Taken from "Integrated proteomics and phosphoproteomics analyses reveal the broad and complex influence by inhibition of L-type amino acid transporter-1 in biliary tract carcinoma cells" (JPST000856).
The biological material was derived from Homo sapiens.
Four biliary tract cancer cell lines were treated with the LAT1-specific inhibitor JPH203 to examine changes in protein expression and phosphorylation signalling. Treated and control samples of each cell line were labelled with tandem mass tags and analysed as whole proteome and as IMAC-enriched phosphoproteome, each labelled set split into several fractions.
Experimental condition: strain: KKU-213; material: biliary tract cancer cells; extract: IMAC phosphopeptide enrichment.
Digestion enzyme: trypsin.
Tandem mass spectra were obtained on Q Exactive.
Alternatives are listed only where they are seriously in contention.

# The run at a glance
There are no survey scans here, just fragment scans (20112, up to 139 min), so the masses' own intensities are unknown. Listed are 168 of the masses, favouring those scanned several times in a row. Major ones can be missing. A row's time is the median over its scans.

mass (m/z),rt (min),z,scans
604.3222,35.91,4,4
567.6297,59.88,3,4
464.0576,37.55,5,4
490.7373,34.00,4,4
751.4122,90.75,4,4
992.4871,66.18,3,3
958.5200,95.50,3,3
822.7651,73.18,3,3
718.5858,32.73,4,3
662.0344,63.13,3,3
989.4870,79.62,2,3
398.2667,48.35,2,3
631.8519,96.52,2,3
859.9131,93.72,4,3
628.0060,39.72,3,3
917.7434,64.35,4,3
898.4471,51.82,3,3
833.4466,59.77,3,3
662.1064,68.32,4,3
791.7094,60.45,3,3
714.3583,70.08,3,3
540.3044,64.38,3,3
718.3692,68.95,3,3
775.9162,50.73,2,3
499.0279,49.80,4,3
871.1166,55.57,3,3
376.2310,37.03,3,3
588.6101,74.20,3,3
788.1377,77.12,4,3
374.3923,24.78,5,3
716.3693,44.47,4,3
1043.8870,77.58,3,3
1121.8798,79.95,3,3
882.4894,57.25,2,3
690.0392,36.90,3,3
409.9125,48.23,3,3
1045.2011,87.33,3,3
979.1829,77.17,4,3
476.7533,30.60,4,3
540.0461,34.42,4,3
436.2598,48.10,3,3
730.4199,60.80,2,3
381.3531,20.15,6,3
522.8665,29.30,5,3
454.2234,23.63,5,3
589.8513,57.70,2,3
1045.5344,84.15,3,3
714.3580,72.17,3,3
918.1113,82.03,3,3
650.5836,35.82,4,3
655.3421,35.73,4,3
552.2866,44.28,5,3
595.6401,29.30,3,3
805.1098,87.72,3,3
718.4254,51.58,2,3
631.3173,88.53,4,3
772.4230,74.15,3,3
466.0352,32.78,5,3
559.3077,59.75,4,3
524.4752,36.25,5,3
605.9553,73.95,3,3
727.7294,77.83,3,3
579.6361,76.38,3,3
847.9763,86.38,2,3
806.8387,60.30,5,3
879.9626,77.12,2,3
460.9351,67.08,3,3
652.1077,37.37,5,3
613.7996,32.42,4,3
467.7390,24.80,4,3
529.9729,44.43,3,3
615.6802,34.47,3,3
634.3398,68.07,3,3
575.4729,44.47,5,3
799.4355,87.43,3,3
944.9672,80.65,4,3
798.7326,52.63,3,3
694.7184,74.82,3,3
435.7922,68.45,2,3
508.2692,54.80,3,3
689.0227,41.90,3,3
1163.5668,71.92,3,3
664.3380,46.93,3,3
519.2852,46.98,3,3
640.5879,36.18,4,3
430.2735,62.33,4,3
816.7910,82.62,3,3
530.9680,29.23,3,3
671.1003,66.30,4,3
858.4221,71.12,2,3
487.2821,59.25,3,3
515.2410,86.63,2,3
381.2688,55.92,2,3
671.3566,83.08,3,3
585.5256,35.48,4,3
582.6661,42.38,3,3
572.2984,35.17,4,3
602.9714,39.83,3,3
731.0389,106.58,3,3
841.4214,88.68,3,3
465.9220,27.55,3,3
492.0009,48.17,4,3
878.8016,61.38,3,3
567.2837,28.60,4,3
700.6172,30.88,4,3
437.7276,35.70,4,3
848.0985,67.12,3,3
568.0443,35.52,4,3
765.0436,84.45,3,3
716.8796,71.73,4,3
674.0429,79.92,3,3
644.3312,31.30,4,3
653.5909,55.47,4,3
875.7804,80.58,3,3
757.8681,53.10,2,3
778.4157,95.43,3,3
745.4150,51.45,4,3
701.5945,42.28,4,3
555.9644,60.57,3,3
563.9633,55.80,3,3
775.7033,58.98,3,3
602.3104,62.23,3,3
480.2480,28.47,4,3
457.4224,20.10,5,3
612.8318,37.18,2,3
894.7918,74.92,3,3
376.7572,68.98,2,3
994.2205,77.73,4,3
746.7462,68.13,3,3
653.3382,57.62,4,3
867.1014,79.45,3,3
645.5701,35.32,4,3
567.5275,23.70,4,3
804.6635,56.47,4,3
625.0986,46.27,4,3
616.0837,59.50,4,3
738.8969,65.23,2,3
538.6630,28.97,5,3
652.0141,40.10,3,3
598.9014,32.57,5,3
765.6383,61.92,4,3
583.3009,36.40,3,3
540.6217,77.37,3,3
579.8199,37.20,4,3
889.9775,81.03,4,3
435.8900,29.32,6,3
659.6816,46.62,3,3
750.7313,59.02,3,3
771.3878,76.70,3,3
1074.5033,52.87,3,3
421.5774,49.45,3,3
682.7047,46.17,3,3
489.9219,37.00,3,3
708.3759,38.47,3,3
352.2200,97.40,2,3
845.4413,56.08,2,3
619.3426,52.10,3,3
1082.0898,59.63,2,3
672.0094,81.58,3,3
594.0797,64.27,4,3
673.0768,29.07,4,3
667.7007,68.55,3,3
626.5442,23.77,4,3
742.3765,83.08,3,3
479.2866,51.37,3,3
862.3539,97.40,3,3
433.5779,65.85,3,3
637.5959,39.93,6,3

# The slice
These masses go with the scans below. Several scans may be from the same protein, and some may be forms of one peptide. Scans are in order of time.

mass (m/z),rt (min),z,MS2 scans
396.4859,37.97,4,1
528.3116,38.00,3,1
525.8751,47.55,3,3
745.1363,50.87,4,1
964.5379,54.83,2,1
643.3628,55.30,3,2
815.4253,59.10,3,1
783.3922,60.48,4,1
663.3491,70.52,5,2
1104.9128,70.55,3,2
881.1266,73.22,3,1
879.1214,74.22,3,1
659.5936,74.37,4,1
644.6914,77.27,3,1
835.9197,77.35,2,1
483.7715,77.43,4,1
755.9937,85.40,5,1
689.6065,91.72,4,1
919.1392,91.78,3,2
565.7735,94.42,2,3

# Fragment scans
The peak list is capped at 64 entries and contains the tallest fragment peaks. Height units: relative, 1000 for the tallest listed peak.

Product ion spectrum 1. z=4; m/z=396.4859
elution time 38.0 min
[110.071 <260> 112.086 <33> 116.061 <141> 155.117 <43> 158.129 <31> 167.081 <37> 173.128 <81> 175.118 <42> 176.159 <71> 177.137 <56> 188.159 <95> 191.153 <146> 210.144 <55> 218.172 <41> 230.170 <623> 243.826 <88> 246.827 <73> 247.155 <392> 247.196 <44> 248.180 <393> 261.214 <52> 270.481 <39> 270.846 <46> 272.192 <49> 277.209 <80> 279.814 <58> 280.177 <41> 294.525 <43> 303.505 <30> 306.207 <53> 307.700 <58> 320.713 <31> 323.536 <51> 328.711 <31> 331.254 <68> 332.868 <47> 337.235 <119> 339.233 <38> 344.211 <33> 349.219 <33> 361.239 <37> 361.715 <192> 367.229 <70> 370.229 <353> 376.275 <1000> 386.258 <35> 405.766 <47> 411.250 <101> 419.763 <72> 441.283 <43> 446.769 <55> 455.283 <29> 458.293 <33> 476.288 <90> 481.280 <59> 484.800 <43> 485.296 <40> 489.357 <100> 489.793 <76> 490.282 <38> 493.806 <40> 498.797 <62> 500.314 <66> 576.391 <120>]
Suggested sequence: [TMT6plex]-NRRT[Phospho]VASIK[TMT6plex]
Reliability: confident
Protein: Kinesin-like protein KIF2A (KIF2A, O00139)
Peak labels: imm R-NH3 at 112.086 | intact tag at 230.170 | b4^3 at 279.814 | b3^2 at 328.711 | b1 at 344.211 | b4-H3PO4^2 at 370.229 | y1 at 376.275 | b5-H3PO4^2 at 419.763 | b6-H3PO4^2 at 455.283 | y2 at 489.357 | b7-H3PO4^2 at 498.797 | b2 at 500.314 | y3 at 576.391

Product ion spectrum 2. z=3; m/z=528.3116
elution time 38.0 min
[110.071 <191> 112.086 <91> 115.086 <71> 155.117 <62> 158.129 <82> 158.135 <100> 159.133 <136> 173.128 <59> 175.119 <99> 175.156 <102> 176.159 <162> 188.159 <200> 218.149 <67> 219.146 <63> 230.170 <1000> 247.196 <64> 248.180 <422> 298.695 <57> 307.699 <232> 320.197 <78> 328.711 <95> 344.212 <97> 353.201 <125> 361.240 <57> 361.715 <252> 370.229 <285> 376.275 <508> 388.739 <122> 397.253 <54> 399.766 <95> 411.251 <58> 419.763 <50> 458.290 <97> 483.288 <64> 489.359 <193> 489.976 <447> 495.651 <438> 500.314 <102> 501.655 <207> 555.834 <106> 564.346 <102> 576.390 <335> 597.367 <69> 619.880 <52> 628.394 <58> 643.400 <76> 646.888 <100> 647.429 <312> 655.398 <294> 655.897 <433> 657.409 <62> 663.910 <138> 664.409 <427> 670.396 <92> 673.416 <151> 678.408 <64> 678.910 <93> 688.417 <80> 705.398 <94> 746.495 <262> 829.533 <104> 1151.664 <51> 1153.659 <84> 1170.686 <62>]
Same neutral mass as scan 1, at another charge and at about the same time. Shared peaks include that scan's b1, b2, b3^2, y1, y2 and y3.
Suggested sequence: [TMT6plex]-NRRT[Phospho]VASIK[TMT6plex]
Reliability: confident
Protein: Kinesin-like protein KIF2A (KIF2A, O00139)
Peak labels: imm R-NH3 at 112.086 | intact tag at 230.170 | b3-NH3^2 at 320.197 | b3^2 at 328.711 | b1 at 344.212 | b4-H3PO4^2 at 370.229 | y1 at 376.275 | b5-H3PO4^2 at 419.763 | b2-NH3 at 483.288 | y2 at 489.359 | precursor-H3PO4^3 at 495.651 | b2 at 500.314 | y3 at 576.390 | y4 at 647.429 | y5 at 746.495 | y6-H3PO4 at 829.533

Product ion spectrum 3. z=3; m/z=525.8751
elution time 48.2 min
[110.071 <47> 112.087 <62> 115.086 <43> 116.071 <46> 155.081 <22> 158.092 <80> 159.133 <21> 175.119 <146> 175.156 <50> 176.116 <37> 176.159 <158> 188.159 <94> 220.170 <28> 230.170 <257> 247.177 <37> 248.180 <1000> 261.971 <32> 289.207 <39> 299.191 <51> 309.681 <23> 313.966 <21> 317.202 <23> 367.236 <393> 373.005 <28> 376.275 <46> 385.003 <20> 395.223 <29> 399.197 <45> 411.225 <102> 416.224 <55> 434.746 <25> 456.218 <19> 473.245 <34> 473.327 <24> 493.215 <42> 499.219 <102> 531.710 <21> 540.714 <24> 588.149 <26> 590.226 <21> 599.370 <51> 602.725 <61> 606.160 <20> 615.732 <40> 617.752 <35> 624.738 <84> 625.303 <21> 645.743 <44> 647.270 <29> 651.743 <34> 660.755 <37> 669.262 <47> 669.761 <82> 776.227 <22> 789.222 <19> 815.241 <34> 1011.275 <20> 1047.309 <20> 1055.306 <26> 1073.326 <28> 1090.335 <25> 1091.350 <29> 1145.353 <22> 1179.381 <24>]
Suggested sequence: unassigned

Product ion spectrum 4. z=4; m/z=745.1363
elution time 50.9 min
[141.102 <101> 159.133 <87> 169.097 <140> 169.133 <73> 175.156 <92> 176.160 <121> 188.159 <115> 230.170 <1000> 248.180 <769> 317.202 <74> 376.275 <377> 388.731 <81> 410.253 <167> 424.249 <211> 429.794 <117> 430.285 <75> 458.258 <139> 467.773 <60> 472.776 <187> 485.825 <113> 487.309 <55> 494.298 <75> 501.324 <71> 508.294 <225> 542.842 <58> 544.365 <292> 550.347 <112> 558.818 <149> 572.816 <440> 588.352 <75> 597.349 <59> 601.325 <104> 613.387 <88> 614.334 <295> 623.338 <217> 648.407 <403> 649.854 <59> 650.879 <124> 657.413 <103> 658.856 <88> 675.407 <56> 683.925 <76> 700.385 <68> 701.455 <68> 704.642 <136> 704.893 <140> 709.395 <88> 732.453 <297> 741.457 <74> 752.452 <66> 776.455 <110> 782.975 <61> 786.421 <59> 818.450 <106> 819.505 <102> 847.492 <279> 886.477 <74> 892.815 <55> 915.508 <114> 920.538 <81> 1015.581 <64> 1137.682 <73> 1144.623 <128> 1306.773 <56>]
Suggested sequence: [TMT6plex]-SLAK[TMT6plex]PETDK[TMT6plex]EQDS[Phospho]EM[Oxidation]EK[TMT6plex]
Reliability: probable
Protein: Nuclear autoantigenic sperm protein (NASP, P49321)
Peak labels: intact tag at 230.170 | b1 at 317.202 | y1 at 376.275 | b4^2 at 429.794 | b2 at 430.285 | y2-H2O at 487.309 | b3 at 501.324 | b6^2 at 542.842 | y3-CH4SO at 588.352 | b8^2 at 650.879

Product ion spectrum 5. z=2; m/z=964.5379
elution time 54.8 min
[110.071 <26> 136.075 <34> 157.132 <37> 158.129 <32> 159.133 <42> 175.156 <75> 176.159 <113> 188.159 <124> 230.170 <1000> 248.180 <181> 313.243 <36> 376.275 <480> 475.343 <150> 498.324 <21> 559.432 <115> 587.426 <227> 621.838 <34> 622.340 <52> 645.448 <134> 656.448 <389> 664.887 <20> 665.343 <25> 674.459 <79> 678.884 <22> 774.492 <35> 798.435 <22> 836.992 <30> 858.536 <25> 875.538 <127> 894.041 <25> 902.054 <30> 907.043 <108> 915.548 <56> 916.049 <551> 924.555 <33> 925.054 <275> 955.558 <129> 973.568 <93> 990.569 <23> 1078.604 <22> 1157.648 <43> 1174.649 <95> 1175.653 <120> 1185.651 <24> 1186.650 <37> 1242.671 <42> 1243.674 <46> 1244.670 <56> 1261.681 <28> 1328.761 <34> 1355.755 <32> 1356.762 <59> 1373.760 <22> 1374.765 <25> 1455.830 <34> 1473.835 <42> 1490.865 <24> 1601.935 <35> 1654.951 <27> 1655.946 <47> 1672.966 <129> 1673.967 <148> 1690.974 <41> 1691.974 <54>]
Suggested sequence: [TMT6plex]-K[TMT6plex]S[Phospho]PSDTEGLVK[TMT6plex]
Reliability: probable
Also possible: [TMT6plex]-K[TMT6plex]SPS[Phospho]DTEGLVK[TMT6plex] [unlikely]
Same sequence; the site is what is uncertain.
Protein: Myelin protein zero-like protein 1 (MPZL1, O95297)
Peak labels for the first candidate: intact tag at 230.170 | y1 at 376.275 | y2 at 475.343 | a1 at 559.432 | b1 at 587.426 | b8-H3PO4^2 at 621.838 | y10-H3PO4^2 at 622.340 | y4 at 645.448 | b2-H3PO4 at 656.448 | y5 at 774.492 | y6 at 875.538 | precursor-H3PO4^2 at 915.548 | b5-H3PO4 at 955.558 | y7 at 990.569 | y9 at 1174.649 | y9 13C at 1175.653 | b7-H3PO4 at 1185.651 | b8-H3PO4 at 1242.671 | y10-H3PO4 at 1243.674 | y10-H3PO4 13C at 1244.670 | b9-H3PO4 at 1355.755

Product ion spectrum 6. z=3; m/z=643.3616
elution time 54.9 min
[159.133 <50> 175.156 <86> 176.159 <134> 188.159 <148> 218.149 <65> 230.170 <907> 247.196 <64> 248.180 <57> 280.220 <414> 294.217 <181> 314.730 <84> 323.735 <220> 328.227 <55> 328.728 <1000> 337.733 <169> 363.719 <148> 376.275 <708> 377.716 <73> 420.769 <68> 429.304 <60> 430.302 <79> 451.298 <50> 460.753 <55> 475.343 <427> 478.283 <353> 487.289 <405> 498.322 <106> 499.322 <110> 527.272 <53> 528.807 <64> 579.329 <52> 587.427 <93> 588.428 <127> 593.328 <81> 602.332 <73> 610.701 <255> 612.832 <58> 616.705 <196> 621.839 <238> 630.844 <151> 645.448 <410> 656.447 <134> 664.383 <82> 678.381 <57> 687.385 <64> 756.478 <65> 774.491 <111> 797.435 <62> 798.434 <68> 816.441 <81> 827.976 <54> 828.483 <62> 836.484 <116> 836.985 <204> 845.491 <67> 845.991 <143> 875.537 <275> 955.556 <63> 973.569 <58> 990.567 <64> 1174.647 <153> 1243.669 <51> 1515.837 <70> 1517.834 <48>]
The same neutral mass as scan 5, in a different charge state and at about the same time. The peaks in common include that scan's b1, y1, y2, y4, y5, y6, y7 and y9.
Suggested sequence: [TMT6plex]-K[TMT6plex]S[Phospho]PSDTEGLVK[TMT6plex]
Reliability: confident
Protein: Myelin protein zero-like protein 1 (MPZL1, O95297)
Peak labels: intact tag at 230.170 | b1^2 at 294.217 | b2-H3PO4^2 at 328.728 | y1 at 376.275 | b2^2 at 377.716 | b4-H3PO4^2 at 420.769 | b4-H2O^2 at 460.753 | y2 at 475.343 | b5-H3PO4^2 at 478.283 | b5^2 at 527.272 | b6-H3PO4^2 at 528.807 | b1 at 587.427 | y3 at 588.428 | b7-H3PO4^2 at 593.328 | precursor-H3PO4^3 at 610.701 | b8-H3PO4^2 at 621.839 | y4 at 645.448 | b2-H3PO4 at 656.447 | b9-H3PO4^2 at 678.381 | y5-H2O at 756.478 | y5 at 774.491 | y6 at 875.537 | b5-H3PO4 at 955.556 | y7 at 990.567 | y9 at 1174.647 | y10-H3PO4 at 1243.669

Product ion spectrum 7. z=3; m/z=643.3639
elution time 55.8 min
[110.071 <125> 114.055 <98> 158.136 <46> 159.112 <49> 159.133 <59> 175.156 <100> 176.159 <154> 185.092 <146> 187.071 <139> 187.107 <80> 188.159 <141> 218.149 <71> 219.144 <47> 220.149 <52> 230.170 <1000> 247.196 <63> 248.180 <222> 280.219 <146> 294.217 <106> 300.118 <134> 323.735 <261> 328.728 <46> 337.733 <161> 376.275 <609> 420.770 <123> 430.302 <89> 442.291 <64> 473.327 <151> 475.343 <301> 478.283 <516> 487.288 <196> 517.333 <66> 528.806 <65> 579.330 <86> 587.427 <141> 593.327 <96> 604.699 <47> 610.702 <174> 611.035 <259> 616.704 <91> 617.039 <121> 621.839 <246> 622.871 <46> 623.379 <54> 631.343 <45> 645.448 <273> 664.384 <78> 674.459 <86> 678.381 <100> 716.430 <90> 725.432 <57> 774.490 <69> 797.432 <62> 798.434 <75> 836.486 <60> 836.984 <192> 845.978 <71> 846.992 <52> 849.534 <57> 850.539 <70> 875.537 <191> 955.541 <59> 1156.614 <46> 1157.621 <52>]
The same precursor as scan 6. A modification may sit on another residue here, which would move the fragments between the two sites. Shared peaks include scan 6's b1, b1^2, y1, y2, y4, y5 and y6.
Suggested sequence: [TMT6plex]-K[TMT6plex]SPS[Phospho]DTEGLVK[TMT6plex]
Reliability: probable
Protein: Myelin protein zero-like protein 1 (MPZL1, O95297)
Peak labels: intact tag at 230.170 | b1^2 at 294.217 | b2-H2O^2 at 328.728 | b2^2 at 337.733 | y1 at 376.275 | b4-H3PO4^2 at 420.770 | y2 at 475.343 | b5-H3PO4^2 at 478.283 | b6-H3PO4^2 at 528.806 | b1 at 587.427 | b7-H3PO4^2 at 593.327 | precursor-H3PO4^3 at 610.702 | precursor-H3PO4^3 13C at 611.035 | b8-H3PO4^2 at 621.839 | y4 at 645.448 | b2 at 674.459 | b9-H3PO4^2 at 678.381 | y5 at 774.490 | y6 at 875.537

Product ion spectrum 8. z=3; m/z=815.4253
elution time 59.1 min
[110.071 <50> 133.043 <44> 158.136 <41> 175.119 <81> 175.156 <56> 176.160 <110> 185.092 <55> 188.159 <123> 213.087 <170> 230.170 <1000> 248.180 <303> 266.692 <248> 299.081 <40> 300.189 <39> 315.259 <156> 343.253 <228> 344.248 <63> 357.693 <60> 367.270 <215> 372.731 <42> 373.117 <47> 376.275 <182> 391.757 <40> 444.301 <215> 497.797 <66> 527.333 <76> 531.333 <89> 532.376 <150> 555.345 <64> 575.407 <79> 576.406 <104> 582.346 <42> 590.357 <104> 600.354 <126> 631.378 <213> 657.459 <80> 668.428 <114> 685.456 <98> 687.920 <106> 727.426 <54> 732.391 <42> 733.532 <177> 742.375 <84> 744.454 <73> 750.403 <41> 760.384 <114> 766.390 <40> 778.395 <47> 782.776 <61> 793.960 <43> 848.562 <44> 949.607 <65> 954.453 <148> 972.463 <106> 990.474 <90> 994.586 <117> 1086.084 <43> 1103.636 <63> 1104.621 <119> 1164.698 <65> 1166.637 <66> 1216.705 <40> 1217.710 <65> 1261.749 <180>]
Suggested sequence: [TMT6plex]-LTSS[Phospho]C[Carbamidomethyl]PDLPSQTDK[TMT6plex]K[TMT6plex]
Reliability: probable
Protein: Syntaxin-17 (STX17, P56962)
Peak labels: imm C(cam) at 133.043 | intact tag at 230.170 | a1 at 315.259 | b1 at 343.253 | y2^2 at 367.270 | int C[Carbamidomethyl]PD at 373.117 | y1 at 376.275 | b2 at 444.301 | b3 at 531.333 | b4-H3PO4 at 600.354 | y7^2 at 631.378 | y8^2 at 687.920 | y2 at 733.532 | b5-H3PO4 at 760.384 | y10^2 at 793.960 | y3 at 848.562 | y4 at 949.607 | b7-H3PO4 at 972.463 | y6 at 1164.698 | y7 at 1261.749

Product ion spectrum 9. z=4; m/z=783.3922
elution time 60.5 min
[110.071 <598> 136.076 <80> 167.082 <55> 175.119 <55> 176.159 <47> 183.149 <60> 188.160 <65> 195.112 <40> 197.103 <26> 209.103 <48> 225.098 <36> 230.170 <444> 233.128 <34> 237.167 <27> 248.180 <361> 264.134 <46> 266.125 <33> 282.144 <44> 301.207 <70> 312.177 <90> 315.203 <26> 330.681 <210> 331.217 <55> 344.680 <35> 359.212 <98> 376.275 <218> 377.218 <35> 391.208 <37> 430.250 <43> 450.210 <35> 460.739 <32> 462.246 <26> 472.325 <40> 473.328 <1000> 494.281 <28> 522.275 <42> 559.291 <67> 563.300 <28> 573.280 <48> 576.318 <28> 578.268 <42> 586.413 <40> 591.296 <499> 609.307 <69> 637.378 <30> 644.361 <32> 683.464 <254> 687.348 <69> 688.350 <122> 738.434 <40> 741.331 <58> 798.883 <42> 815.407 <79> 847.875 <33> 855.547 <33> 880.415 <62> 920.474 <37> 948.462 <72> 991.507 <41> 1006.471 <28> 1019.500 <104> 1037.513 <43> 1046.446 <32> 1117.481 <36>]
Suggested sequence: [TMT6plex]-EYS[Phospho]PPYAPSHQQYPPSHATPLPK[TMT6plex]
Reliability: probable
Protein: Zinc finger CCCH domain-containing protein 4 (ZC3H4, Q9UPT8)
Peak labels: imm H at 110.071 | imm Y at 136.076 | int PP at 195.112 | int SH-CO at 197.103 | int HA at 209.103 | int SH at 225.098 | intact tag at 230.170 | y2^2 at 237.167 | int PPS-H2O at 264.134 | int HQ at 266.125 | int PPS at 282.144 | a1 at 331.217 | b1 at 359.212 | y1 at 376.275 | int PSHQ at 450.210 | y2 at 473.328 | a2 at 494.281 | b2 at 522.275 | int PSHQQ at 578.268 | y3 at 586.413 | b3-H3PO4 at 591.296 | y10^2 at 637.378 | y4 at 683.464 | b4-H3PO4 at 688.350 | int PSHQQY at 741.331 | b12-H3PO4^2 at 798.883 | b12^2 at 847.875 | y6 at 855.547 | b13-H3PO4^2 at 880.415 | b6-H3PO4 at 948.462 | b7-H3PO4 at 1019.500 | b6 at 1046.446 | b7 at 1117.481

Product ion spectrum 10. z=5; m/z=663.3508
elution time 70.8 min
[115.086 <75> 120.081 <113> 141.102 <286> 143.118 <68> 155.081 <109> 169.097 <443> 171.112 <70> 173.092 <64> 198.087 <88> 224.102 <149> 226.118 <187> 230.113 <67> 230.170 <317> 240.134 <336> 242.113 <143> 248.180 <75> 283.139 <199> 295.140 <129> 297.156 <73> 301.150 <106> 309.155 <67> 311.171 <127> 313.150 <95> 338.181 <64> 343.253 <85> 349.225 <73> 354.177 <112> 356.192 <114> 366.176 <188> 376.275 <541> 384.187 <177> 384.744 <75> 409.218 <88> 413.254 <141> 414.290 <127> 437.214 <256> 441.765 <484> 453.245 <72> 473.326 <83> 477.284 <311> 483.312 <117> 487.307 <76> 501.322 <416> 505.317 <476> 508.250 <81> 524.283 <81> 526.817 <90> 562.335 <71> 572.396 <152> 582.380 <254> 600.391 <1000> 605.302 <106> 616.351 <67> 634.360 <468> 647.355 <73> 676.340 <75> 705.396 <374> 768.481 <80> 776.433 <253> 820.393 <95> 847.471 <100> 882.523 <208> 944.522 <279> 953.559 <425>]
Suggested sequence: [TMT6plex]-LASVPAGGAVAVS[Phospho]AAPGSAAPAAGSAPAAAEEK[TMT6plex]
Reliability: possible
Also possible: [TMT6plex]-LASVPAGGAVAVSAAPGSAAPAAGS[Phospho]APAAAEEK[TMT6plex] [unlikely]; [TMT6plex]-LASVPAGGAVAVSAAPGS[Phospho]AAPAAGSAPAAAEEK[TMT6plex] [unlikely]
Same sequence; the site is what is uncertain.
Protein: Large ribosomal subunit protein P2 (RPLP2, P05387)
Peak labels for the first candidate: int PA-CO at 141.102 | int AV-CO at 143.118 | int PG at 155.081 | int PA at 169.097 | int AV at 171.112 | int PGS-H2O at 224.102 | int PAG at 226.118 | int SAA at 230.113 | intact tag at 230.170 | int AAP at 240.134 | int PGS at 242.113 | int PAGG at 283.139 | int AAPG at 297.156 | int AAPA at 311.171 | int APGS at 313.150 | b1 at 343.253 | int PAGGA at 354.177 | y1 at 376.275 | int PGSAA at 384.187 | b2 at 414.290 | int PAGGAV at 453.245 | a3 at 473.326 | b3-H2O at 483.312 | y2-H2O at 487.307 | b3 at 501.322 | y2 at 505.317 | a4 at 572.396 | b4-H2O at 582.380 | b4 at 600.391 | y3-H2O at 616.351 | y3 at 634.360 | y4 at 705.396 | b6 at 768.481 | y5 at 776.433 | y6 at 847.471 | b8 at 882.523 | y7 at 944.522 | b9 at 953.559

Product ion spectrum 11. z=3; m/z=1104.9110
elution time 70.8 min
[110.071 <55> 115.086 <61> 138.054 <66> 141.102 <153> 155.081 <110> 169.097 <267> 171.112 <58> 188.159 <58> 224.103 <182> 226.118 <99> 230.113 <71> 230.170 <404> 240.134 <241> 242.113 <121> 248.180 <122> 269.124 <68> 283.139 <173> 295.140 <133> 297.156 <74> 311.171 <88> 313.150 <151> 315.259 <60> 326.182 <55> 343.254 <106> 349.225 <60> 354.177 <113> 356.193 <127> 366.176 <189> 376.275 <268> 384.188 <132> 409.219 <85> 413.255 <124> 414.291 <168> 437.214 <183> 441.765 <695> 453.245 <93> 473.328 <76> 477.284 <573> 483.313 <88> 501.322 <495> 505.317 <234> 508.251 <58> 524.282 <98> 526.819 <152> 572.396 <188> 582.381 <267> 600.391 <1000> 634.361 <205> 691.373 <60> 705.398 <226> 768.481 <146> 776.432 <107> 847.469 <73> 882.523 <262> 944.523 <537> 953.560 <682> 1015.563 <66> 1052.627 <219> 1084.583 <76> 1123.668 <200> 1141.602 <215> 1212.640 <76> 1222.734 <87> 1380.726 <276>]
Suggested sequence: [TMT6plex]-LASVPAGGAVAVSAAPGSAAPAAGS[Phospho]APAAAEEK[TMT6plex]
Reliability: confident
Protein: Large ribosomal subunit protein P2 (RPLP2, P05387)
Peak labels: int PA-CO at 141.102 | int PG at 155.081 | int PA at 169.097 | int AV at 171.112 | int PGS-H2O at 224.103 | int PAG at 226.118 | int SAA at 230.113 | intact tag at 230.170 | int AAP at 240.134 | int PGS at 242.113 | int PAGG at 283.139 | int AAPG at 297.156 | int AAPA at 311.171 | int APGS at 313.150 | a1 at 315.259 | b1 at 343.254 | int PAGGA at 354.177 | y1 at 376.275 | int PGSAA at 384.188 | b2 at 414.291 | int PAGGAV at 453.245 | a3 at 473.328 | b3-H2O at 483.313 | b3 at 501.322 | y2 at 505.317 | a4 at 572.396 | b4-H2O at 582.381 | b4 at 600.391 | y3 at 634.361 | y4 at 705.398 | b6 at 768.481 | y5 at 776.432 | y6 at 847.469 | b8 at 882.523 | y7 at 944.523 | b9 at 953.560 | y8 at 1015.563 | b10 at 1052.627 | y9-H3PO4 at 1084.583 | b11 at 1123.668 | y10-H3PO4 at 1141.602 | y11-H3PO4 at 1212.640 | b12 at 1222.734 | y13-H3PO4 at 1380.726

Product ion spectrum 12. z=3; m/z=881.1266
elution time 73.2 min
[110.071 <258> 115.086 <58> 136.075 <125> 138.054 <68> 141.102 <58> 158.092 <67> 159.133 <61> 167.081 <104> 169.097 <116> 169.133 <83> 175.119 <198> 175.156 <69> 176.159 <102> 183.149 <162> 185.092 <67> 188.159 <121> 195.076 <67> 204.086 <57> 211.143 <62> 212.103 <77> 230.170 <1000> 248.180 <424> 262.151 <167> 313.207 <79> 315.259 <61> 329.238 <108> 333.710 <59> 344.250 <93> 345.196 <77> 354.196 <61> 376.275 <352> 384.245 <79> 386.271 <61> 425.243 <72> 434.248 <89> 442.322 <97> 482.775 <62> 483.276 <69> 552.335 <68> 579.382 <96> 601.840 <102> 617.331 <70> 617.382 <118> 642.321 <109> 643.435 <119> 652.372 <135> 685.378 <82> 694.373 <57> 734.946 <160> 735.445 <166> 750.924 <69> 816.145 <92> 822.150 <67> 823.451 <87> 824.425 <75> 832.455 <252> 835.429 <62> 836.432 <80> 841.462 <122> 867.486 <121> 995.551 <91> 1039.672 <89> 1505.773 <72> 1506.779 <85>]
Suggested sequence: [TMT6plex]-VLHSSNPVPLYAPNLS[Phospho]PPADSR isolated at M+1
Reliability: likely
Also possible: [TMT6plex]-VLHSSNPVPLY[Phospho]APNLSPPADSR isolated at M+1 [unlikely]
Same sequence; the site is what is uncertain.
Protein: Zinc finger protein 592 (ZNF592, Q92610)
Peak labels for the first candidate: imm H at 110.071 | imm Y at 136.075 | y1-NH3 at 158.092 | y1 at 175.119 | intact tag at 230.170 | y2 at 262.151 | b1 at 329.238 | b4^2 at 333.710 | b6-H2O^2 at 425.243 | b6^2 at 434.248 | b2 at 442.322 | b7^2 at 482.775 | b7^2 13C at 483.276 | b3 at 579.382 | y6 at 642.321 | y8-H3PO4 at 824.425 | b6 at 867.486

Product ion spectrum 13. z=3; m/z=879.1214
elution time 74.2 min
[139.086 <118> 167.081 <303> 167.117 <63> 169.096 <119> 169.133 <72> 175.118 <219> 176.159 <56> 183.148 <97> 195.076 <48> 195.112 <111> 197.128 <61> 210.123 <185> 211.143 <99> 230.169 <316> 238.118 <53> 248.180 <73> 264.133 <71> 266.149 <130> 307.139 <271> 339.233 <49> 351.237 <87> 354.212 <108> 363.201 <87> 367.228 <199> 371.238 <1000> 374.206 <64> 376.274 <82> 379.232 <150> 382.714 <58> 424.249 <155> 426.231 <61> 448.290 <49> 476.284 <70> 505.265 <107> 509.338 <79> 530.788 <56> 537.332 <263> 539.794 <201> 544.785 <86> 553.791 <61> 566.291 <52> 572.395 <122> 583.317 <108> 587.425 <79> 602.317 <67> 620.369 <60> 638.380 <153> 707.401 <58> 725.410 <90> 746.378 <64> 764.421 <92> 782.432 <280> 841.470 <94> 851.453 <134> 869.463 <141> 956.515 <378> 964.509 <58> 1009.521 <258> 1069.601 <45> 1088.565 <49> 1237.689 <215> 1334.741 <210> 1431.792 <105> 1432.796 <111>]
Suggested sequence: [TMT6plex]-HGLTSGSAS[Phospho]PPPPALPLYPDPVR
Reliability: probable
Also possible: [TMT6plex]-HGLTSGS[Phospho]ASPPPPALPLYPDPVR [unlikely]
Same sequence; the site is what is uncertain.
Protein: Zinc finger protein 592 (ZNF592, Q92610)
Peak labels for the first candidate: int PP-CO at 167.117 | int PA at 169.096 | int PV-CO at 169.133 | y1 at 175.118 | int LP-CO at 183.148 | int PP at 195.112 | int PV at 197.128 | int LP at 211.143 | intact tag at 230.169 | int PPA at 266.149 | a1 at 339.233 | y3-NH3 at 354.212 | int PPPA at 363.201 | b1 at 367.228 | y3 at 371.238 | int PLY at 374.206 | int PPAL at 379.232 | b6-H2O^2 at 382.714 | b2 at 424.249 | b7-H2O^2 at 426.231 | int PPPAL at 476.284 | b9-H3PO4^2 at 505.265 | a3 at 509.338 | b3 at 537.332 | b10-H3PO4^2 at 553.791 | y5-NH3 at 566.291 | y5 at 583.317 | b11-H3PO4^2 at 602.317 | b4-H2O at 620.369 | b4 at 638.380 | b5-H2O at 707.401 | b5 at 725.410 | y6 at 746.378 | b6-H2O at 764.421 | b6 at 782.432 | a7 at 841.470 | b7-H2O at 851.453 | b7 at 869.463 | y8 at 956.515 | b9-H3PO4 at 1009.521 | y9 at 1069.601 | y11 at 1237.689 | y12 at 1334.741 | y13 at 1431.792 | y13 13C at 1432.796

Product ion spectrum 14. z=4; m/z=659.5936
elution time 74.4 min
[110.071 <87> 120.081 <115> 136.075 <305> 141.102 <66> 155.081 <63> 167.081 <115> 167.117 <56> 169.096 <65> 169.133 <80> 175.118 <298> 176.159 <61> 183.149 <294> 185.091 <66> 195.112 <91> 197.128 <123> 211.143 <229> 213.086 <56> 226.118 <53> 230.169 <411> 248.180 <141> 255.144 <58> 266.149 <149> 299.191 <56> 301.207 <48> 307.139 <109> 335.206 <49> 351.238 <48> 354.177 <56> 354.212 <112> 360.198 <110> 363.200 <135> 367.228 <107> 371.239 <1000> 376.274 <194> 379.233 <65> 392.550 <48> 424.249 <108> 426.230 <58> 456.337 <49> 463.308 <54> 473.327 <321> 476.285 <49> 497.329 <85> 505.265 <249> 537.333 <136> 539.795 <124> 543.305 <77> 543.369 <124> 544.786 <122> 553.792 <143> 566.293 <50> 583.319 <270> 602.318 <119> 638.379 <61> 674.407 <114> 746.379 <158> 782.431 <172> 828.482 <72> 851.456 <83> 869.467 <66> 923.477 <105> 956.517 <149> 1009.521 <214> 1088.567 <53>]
The same neutral mass as scan 13, in a different charge state and at about the same time. Shared peaks include that scan's b4, b6, b7, y1, y3, y5, y6 and y8.
Suggested sequence: [TMT6plex]-HGLTSGSAS[Phospho]PPPPALPLYPDPVR
Reliability: probable
Also possible: [TMT6plex]-HGLTSGS[Phospho]ASPPPPALPLYPDPVR [unlikely]
Same sequence; the site is what is uncertain.
Protein: Zinc finger protein 592 (ZNF592, Q92610)
Peak labels for the first candidate: imm H at 110.071 | imm Y at 136.075 | int PA-CO at 141.102 | int PP-CO at 167.117 | int PA at 169.096 | int PV-CO at 169.133 | y1 at 175.118 | int LP-CO at 183.149 | int PD-CO at 185.091 | int PP at 195.112 | int PV at 197.128 | int LP at 211.143 | int PD at 213.086 | intact tag at 230.169 | int PPA at 266.149 | y3-NH3 at 354.212 | int PPPA at 363.200 | b1 at 367.228 | y3 at 371.239 | int PPAL at 379.233 | b2 at 424.249 | b7-H2O^2 at 426.230 | int PPPAL at 476.285 | b9-H3PO4^2 at 505.265 | b3 at 537.333 | b10-H3PO4^2 at 553.792 | y5-NH3 at 566.293 | y5 at 583.319 | b11-H3PO4^2 at 602.318 | b4 at 638.379 | y6 at 746.379 | b6 at 782.431 | b7-H2O at 851.456 | b7 at 869.467 | y8 at 956.517 | b9-H3PO4 at 1009.521

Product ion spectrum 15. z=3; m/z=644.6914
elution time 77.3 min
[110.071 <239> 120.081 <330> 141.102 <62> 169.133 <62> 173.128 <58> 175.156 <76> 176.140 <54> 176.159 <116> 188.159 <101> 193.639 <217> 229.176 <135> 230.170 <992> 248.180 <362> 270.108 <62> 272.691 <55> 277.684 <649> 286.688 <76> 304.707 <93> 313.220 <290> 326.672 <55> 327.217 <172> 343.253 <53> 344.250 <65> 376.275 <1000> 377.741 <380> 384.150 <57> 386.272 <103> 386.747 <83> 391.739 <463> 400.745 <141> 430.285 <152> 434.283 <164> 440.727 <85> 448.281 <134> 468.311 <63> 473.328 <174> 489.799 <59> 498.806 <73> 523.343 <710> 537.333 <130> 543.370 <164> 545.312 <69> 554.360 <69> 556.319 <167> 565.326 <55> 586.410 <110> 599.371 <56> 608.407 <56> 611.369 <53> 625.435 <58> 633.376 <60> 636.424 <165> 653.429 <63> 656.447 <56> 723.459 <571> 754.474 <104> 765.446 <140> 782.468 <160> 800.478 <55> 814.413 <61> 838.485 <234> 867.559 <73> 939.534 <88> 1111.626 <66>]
Suggested sequence: [TMT6plex]-RVS[Phospho]VELTNSLFK[TMT6plex] isolated at M+1
Reliability: possible
Protein: Junction plakoglobin (JUP, P14923), if the peptide is right
Peak labels: imm F at 120.081 | b1^2 at 193.639 | intact tag at 230.170 | b3-H3PO4^2 at 277.684 | b3^2 at 326.672 | b4-H3PO4^2 at 327.217 | y1 at 376.275 | b1 at 386.272 | b5-H3PO4^2 at 391.739 | b5^2 at 440.727 | b6-H3PO4^2 at 448.281 | b2-NH3 at 468.311 | b7-H3PO4^2 at 498.806 | y2 at 523.343 | b3-H3PO4 at 554.360 | y3 at 636.424 | b4-H3PO4 at 653.429 | y4 at 723.459 | b5-H3PO4 at 782.468

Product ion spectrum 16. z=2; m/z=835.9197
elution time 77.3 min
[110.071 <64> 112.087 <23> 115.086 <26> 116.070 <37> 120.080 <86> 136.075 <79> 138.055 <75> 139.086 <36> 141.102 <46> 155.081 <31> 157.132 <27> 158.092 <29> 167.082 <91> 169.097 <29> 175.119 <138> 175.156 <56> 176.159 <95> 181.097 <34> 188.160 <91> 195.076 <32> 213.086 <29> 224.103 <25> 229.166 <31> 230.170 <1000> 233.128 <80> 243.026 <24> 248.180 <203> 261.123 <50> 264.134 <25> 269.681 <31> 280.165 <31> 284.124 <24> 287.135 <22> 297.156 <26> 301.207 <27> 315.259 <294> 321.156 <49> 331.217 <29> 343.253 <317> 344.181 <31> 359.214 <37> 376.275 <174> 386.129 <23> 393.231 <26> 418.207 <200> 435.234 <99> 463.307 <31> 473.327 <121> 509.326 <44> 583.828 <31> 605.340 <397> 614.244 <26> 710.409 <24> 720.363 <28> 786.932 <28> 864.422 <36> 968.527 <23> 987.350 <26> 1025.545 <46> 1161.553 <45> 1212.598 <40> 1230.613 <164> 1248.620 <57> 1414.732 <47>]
Suggested sequence: [TMT6plex]-LPS[Phospho]LSGSDGIPYR
Reliability: likely
Also possible: [TMT6plex]-LPSLS[Phospho]GSDGIPYR [unlikely]
Same sequence; the site is what is uncertain.
Protein: Ephrin type-A receptor 1 (EPHA1, P21709)
Peak labels for the first candidate: imm R-NH3 at 112.087 | imm Y at 136.075 | y1-NH3 at 158.092 | y1 at 175.119 | intact tag at 230.170 | a1 at 315.259 | y2-NH3 at 321.156 | b1 at 343.253 | y3-NH3 at 418.207 | y3 at 435.234 | b3-H3PO4 at 509.326 | y5 at 605.340 | y6 at 720.363 | precursor-H3PO4^2 at 786.932 | y8 at 864.422 | b8-H3PO4 at 968.527 | b9-H3PO4 at 1025.545 | y12-H3PO4 at 1230.613

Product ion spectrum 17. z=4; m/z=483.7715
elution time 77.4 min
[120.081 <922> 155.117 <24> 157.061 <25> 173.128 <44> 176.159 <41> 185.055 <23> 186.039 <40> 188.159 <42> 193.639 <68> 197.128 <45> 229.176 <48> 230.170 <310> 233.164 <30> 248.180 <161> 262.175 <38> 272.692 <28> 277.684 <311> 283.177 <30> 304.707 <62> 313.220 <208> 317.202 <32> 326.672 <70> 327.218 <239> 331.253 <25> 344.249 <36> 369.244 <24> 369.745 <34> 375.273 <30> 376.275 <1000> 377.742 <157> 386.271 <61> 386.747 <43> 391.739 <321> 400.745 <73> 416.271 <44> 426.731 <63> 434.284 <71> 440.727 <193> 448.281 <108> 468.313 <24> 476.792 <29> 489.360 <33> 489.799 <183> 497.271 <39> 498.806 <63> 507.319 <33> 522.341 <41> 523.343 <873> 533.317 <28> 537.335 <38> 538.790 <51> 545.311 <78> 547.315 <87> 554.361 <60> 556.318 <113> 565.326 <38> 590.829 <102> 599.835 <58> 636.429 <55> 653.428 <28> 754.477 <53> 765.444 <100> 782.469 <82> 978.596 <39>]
Suggested sequence: [TMT6plex]-RVS[Phospho]VELTN[Deamidated]SLFK[TMT6plex]
Reliability: probable
Protein: Junction plakoglobin (JUP, P14923)
Peak labels: imm F at 120.081 | b1^2 at 193.639 | intact tag at 230.170 | y2^2 at 262.175 | b3-H3PO4^2 at 277.684 | b3^2 at 326.672 | b4-H3PO4^2 at 327.218 | y1 at 376.275 | b1 at 386.271 | b5-H3PO4^2 at 391.739 | b5^2 at 440.727 | b6-H3PO4^2 at 448.281 | b2-NH3 at 468.313 | b6^2 at 497.271 | b7-H3PO4^2 at 498.806 | y2 at 523.343 | b7-H2O^2 at 538.790 | b3-H3PO4 at 554.361 | b8-H3PO4^2 at 556.318 | b9-H3PO4^2 at 599.835 | y3 at 636.429 | b4-H3PO4 at 653.428 | b5-H3PO4 at 782.469

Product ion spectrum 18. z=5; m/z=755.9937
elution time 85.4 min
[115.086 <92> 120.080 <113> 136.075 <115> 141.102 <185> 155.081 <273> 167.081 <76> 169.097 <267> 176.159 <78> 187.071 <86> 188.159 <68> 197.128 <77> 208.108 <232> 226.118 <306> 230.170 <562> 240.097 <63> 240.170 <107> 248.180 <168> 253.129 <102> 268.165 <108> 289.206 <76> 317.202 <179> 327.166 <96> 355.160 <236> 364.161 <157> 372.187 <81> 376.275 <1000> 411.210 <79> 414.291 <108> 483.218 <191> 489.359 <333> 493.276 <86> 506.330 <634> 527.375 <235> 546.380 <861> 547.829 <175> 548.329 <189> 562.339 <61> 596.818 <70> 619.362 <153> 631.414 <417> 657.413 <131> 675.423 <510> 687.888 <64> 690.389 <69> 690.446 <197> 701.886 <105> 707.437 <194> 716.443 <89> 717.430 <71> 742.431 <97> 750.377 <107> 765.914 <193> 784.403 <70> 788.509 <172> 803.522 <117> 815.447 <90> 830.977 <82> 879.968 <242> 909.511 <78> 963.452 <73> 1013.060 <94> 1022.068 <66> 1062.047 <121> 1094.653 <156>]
Suggested sequence: [TMT6plex]-SPSAGILRT[Phospho]PIQVESS[Phospho]PQPGLPAGEQLEGLK[TMT6plex] isolated at M+1
Reliability: possible
Also possible: [TMT6plex]-SPSAGILRT[Phospho]PIQVES[Phospho]SPQPGLPAGEQLEGLK[TMT6plex] isolated at M+1 [unlikely]; [TMT6plex]-SPS[Phospho]AGILRTPIQVESS[Phospho]PQPGLPAGEQLEGLK[TMT6plex] isolated at M+1 [unlikely]
Same sequence; the site is what is uncertain.
Protein: Cell division cycle-associated protein 3 (CDCA3, Q99618)
Peak labels for the first candidate: int PAG at 226.118 | intact tag at 230.170 | int PGL at 268.165 | a1 at 289.206 | b1 at 317.202 | int PAGE at 355.160 | y1 at 376.275 | int PAGEQ at 483.218 | y2 at 489.359 | int PQPGL at 493.276 | y3 at 546.380 | b9-H3PO4^2 at 547.829 | b9-H3PO4^2 13C at 548.329 | b9^2 at 596.818 | y4-H2O at 657.413 | y4 at 675.423 | b11^2 at 701.886 | b6 at 742.431 | b12^2 at 765.914 | y5 at 788.509 | b13^2 at 815.447 | b14-H3PO4^2 at 830.977 | b14^2 at 879.968 | b9-H3PO4 at 1094.653

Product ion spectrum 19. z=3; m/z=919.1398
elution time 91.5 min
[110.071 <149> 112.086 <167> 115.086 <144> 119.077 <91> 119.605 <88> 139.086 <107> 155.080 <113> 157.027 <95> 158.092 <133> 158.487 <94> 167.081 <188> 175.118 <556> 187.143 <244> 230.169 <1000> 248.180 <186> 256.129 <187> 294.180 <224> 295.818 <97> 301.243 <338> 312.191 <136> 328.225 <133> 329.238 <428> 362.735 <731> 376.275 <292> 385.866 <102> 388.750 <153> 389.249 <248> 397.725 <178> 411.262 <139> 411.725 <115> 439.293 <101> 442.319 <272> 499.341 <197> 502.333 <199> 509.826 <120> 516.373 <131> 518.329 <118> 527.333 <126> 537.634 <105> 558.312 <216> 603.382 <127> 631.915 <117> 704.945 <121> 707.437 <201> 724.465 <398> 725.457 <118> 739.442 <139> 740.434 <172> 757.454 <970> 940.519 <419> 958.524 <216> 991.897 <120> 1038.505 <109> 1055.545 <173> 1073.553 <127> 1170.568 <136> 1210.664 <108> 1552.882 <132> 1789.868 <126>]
Suggested sequence: [TMT6plex]-VLGRS[Phospho]PLTILQDDNS[Phospho]PGTLTLR
Reliability: confident
Protein: Cell division cycle-associated protein 3 (CDCA3, Q99618)
Peak labels: imm R-NH3 at 112.086 | int PG at 155.080 | y1-NH3 at 158.092 | y1 at 175.118 | intact tag at 230.169 | int PGT at 256.129 | int PLT-H2O at 294.180 | a1 at 301.243 | int PLT at 312.191 | b4^2 at 328.225 | b1 at 329.238 | b5-H3PO4^2 at 362.735 | y3 at 389.249 | b6-H3PO4^2 at 411.262 | b5^2 at 411.725 | b2 at 442.319 | b3 at 499.341 | y4 at 502.333 | b8-H3PO4^2 at 518.329 | b8-H2O^2 at 558.312 | y5 at 603.382 | b5-H3PO4 at 724.465 | y7-H2O at 739.442 | y7-NH3 at 740.434 | y7 at 757.454 | y9-H3PO4 at 940.519 | y9 at 1038.505 | y10-H3PO4 at 1055.545 | y11-H3PO4 at 1170.568

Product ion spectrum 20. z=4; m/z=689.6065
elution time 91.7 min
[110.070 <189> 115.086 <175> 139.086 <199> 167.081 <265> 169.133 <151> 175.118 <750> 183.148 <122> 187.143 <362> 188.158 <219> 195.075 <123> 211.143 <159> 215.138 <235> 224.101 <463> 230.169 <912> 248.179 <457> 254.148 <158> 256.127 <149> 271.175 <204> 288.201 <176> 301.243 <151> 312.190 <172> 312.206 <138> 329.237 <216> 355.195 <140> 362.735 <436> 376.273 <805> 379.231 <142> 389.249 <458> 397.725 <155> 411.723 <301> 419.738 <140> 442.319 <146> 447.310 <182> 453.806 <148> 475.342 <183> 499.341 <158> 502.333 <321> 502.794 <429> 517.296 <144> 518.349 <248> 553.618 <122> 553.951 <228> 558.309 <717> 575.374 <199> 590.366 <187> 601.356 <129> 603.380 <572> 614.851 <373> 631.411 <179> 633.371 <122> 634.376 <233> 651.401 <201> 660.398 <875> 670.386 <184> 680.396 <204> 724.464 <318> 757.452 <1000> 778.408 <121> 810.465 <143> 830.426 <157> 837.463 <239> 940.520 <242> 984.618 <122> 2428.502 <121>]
Same neutral mass as scan 19, at another charge and at about the same time. Recurring here: that scan's b2, b3, b5^2, y1, y3, y4, y5 and y7.
Suggested sequence: [TMT6plex]-VLGRS[Phospho]PLTILQDDNS[Phospho]PGTLTLR
Reliability: confident
Protein: Cell division cycle-associated protein 3 (CDCA3, Q99618)
Peak labels: y1 at 175.118 | int PL-CO at 183.148 | int LT-CO at 187.143 | int PL at 211.143 | int LT at 215.138 | intact tag at 230.169 | int PGT at 256.127 | y2-NH3 at 271.175 | y2 at 288.201 | a1 at 301.243 | int PLT at 312.190 | b1 at 329.237 | b5-H3PO4^2 at 362.735 | y7^2 at 379.231 | y3 at 389.249 | b5^2 at 411.723 | b2 at 442.319 | b3 at 499.341 | y4 at 502.333 | b8-H2O^2 at 558.309 | y5 at 603.380 | b9-H2O^2 at 614.851 | b10-H3PO4^2 at 631.411 | y6 at 660.398 | b10^2 at 680.396 | b5-H3PO4 at 724.464 | y7 at 757.452 | b13-H3PO4^2 at 810.465 | y9-H3PO4 at 940.520

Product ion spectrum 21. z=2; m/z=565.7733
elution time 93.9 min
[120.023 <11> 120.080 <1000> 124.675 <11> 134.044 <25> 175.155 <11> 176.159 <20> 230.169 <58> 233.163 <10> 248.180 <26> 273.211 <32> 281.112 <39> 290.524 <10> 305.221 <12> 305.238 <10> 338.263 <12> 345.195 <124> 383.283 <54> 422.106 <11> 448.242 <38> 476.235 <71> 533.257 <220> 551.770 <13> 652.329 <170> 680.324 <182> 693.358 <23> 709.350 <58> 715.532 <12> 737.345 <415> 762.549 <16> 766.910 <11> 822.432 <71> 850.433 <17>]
Suggested sequence: [TMT6plex]-DMGFGLFD
Reliability: confident
Protein: Large ribosomal subunit protein P2 (RPLP2, P05387) (or a close relative)
Peak labels: imm F at 120.080 | y1 at 134.044 | intact tag at 230.169 | y2 at 281.112 | b1 at 345.195 | a2 at 448.242 | b2 at 476.235 | b3 at 533.257 | a4 at 652.329 | b4 at 680.324 | a5 at 709.350 | b5 at 737.345 | a6 at 822.432 | b6 at 850.433

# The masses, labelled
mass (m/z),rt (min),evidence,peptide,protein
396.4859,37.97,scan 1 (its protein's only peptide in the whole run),[TMT6plex]-NRRT[Phospho]VASIK[TMT6plex],KIF2A (rests on one peptide)
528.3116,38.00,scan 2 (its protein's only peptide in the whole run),[TMT6plex]-NRRT[Phospho]VASIK[TMT6plex],KIF2A (rests on one peptide)
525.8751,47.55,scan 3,unlabelled,-
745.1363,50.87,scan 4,[TMT6plex]-SLAK[TMT6plex]PETDK[TMT6plex]EQDS[Phospho]EM[Oxidation]EK[TMT6plex],NASP
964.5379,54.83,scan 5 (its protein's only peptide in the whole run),[TMT6plex]-K[TMT6plex]S[Phospho]PSDTEGLVK[TMT6plex] (site uncertain),MPZL1 (rests on one peptide)
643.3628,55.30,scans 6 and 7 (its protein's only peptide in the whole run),[TMT6plex]-K[TMT6plex]S[Phospho]PSDTEGLVK[TMT6plex],MPZL1 (rests on one peptide)
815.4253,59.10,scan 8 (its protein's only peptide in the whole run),[TMT6plex]-LTSS[Phospho]C[Carbamidomethyl]PDLPSQTDK[TMT6plex]K[TMT6plex],STX17 (rests on one peptide)
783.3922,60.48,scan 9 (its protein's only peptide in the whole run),[TMT6plex]-EYS[Phospho]PPYAPSHQQYPPSHATPLPK[TMT6plex],ZC3H4 (rests on one peptide)
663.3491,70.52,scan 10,[TMT6plex]-LASVPAGGAVAVS[Phospho]AAPGSAAPAAGSAPAAAEEK[TMT6plex] (site uncertain),RPLP2
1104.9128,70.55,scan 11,[TMT6plex]-LASVPAGGAVAVSAAPGSAAPAAGS[Phospho]APAAAEEK[TMT6plex],RPLP2
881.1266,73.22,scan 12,[TMT6plex]-VLHSSNPVPLYAPNLS[Phospho]PPADSR isolated at M+1 (site uncertain),ZNF592
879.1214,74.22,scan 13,[TMT6plex]-HGLTSGSAS[Phospho]PPPPALPLYPDPVR (site uncertain),ZNF592
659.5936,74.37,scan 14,[TMT6plex]-HGLTSGSAS[Phospho]PPPPALPLYPDPVR (site uncertain),ZNF592
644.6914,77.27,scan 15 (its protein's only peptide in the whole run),[TMT6plex]-RVS[Phospho]VELTNSLFK[TMT6plex] isolated at M+1 (uncertain),"JUP, if the peptide is right (rests on one peptide)"
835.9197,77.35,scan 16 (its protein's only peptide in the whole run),[TMT6plex]-LPS[Phospho]LSGSDGIPYR (site uncertain),EPHA1 (rests on one peptide)
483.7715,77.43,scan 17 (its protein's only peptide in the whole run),[TMT6plex]-RVS[Phospho]VELTN[Deamidated]SLFK[TMT6plex],JUP (rests on one peptide)
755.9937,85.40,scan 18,[TMT6plex]-SPSAGILRT[Phospho]PIQVESS[Phospho]PQPGLPAGEQLEGLK[TMT6plex] isolated at M+1 (site uncertain),CDCA3
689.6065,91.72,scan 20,[TMT6plex]-VLGRS[Phospho]PLTILQDDNS[Phospho]PGTLTLR,CDCA3
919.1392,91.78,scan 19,[TMT6plex]-VLGRS[Phospho]PLTILQDDNS[Phospho]PGTLTLR,CDCA3
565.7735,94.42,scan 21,[TMT6plex]-DMGFGLFD,RPLP2 (or a close relative)

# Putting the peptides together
- Scans 10, 11 and 21: 2 peptides of Large ribosomal subunit protein P2 (RPLP2, P05387). These scans cover residues 62-94 and 108-115 of its 115 residues. 1 of the peptides could also come from a close relative.
- Scans 12, 13 and 14: 2 peptides of Zinc finger protein 592 (ZNF592, Q92610). These scans cover residues 558-579 and 683-705 of its 1267 residues.
- Scans 18, 19 and 20: 2 peptides of Cell division cycle-associated protein 3 (CDCA3, Q99618). These scans cover residues 29-59 and 195-216 of its 268 residues.